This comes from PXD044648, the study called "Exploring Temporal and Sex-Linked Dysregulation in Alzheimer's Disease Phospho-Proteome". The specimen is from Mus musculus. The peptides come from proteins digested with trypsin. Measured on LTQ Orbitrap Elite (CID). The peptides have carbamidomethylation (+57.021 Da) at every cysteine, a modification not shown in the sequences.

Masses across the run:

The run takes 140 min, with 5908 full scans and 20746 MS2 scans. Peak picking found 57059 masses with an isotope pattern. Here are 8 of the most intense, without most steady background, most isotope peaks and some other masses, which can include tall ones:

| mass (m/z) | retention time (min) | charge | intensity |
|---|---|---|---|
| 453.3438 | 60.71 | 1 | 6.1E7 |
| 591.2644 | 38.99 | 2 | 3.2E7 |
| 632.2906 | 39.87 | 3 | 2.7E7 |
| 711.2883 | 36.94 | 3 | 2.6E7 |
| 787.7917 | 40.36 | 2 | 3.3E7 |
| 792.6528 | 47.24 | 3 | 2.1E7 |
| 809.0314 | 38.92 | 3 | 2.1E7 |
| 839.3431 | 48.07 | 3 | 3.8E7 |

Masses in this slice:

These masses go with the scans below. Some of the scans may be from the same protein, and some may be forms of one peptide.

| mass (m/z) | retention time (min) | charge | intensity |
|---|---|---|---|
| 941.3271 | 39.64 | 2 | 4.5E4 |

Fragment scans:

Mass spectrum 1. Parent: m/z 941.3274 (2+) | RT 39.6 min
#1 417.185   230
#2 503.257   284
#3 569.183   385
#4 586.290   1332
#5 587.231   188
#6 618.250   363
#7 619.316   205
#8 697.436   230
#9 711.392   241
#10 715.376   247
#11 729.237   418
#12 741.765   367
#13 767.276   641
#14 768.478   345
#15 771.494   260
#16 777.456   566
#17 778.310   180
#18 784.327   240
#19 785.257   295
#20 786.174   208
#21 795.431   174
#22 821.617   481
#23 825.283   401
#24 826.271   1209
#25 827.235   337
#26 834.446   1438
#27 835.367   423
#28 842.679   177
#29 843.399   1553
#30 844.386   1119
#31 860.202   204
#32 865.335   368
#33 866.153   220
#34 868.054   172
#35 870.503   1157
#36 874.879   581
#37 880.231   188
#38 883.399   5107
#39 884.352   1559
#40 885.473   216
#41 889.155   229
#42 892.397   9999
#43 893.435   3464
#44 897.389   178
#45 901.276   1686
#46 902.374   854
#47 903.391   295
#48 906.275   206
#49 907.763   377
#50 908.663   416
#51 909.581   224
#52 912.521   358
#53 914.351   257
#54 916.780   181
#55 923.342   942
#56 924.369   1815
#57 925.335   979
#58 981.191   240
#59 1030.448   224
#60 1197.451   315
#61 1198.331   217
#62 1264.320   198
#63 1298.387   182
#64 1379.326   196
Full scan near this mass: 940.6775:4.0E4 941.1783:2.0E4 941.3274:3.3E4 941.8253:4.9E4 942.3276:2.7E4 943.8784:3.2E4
What each peak is: 503.257 (y(4)); 844.386 (y(7) +PED); 1030.448 (y(9) +EG); 1197.451 (y(10) +S(ph)); 826.271 (y(14)²⁺); 883.399 (y(8)-H2O); 884.352 (y(8)-NH3); 741.765 (y(13)-H3PO4²⁺); 587.231 (b(6)-H3PO4)
Top hit: TEADS(ph)TS(ph)EGPEDEAQR (tentative) or T(ph)EADSTS(ph)EGPEDEAQR (doubtful) or TEADST(ph)S(ph)EGPEDEAQR (doubtful)
Protein: Inverted formin-2 (Inf2, Q0GNC1)

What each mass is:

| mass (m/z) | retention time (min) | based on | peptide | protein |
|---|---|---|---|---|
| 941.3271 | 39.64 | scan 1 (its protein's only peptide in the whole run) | TEADS(ph)TS(ph)EGPEDEAQR (site uncertain) | Inf2 (rests on one peptide) |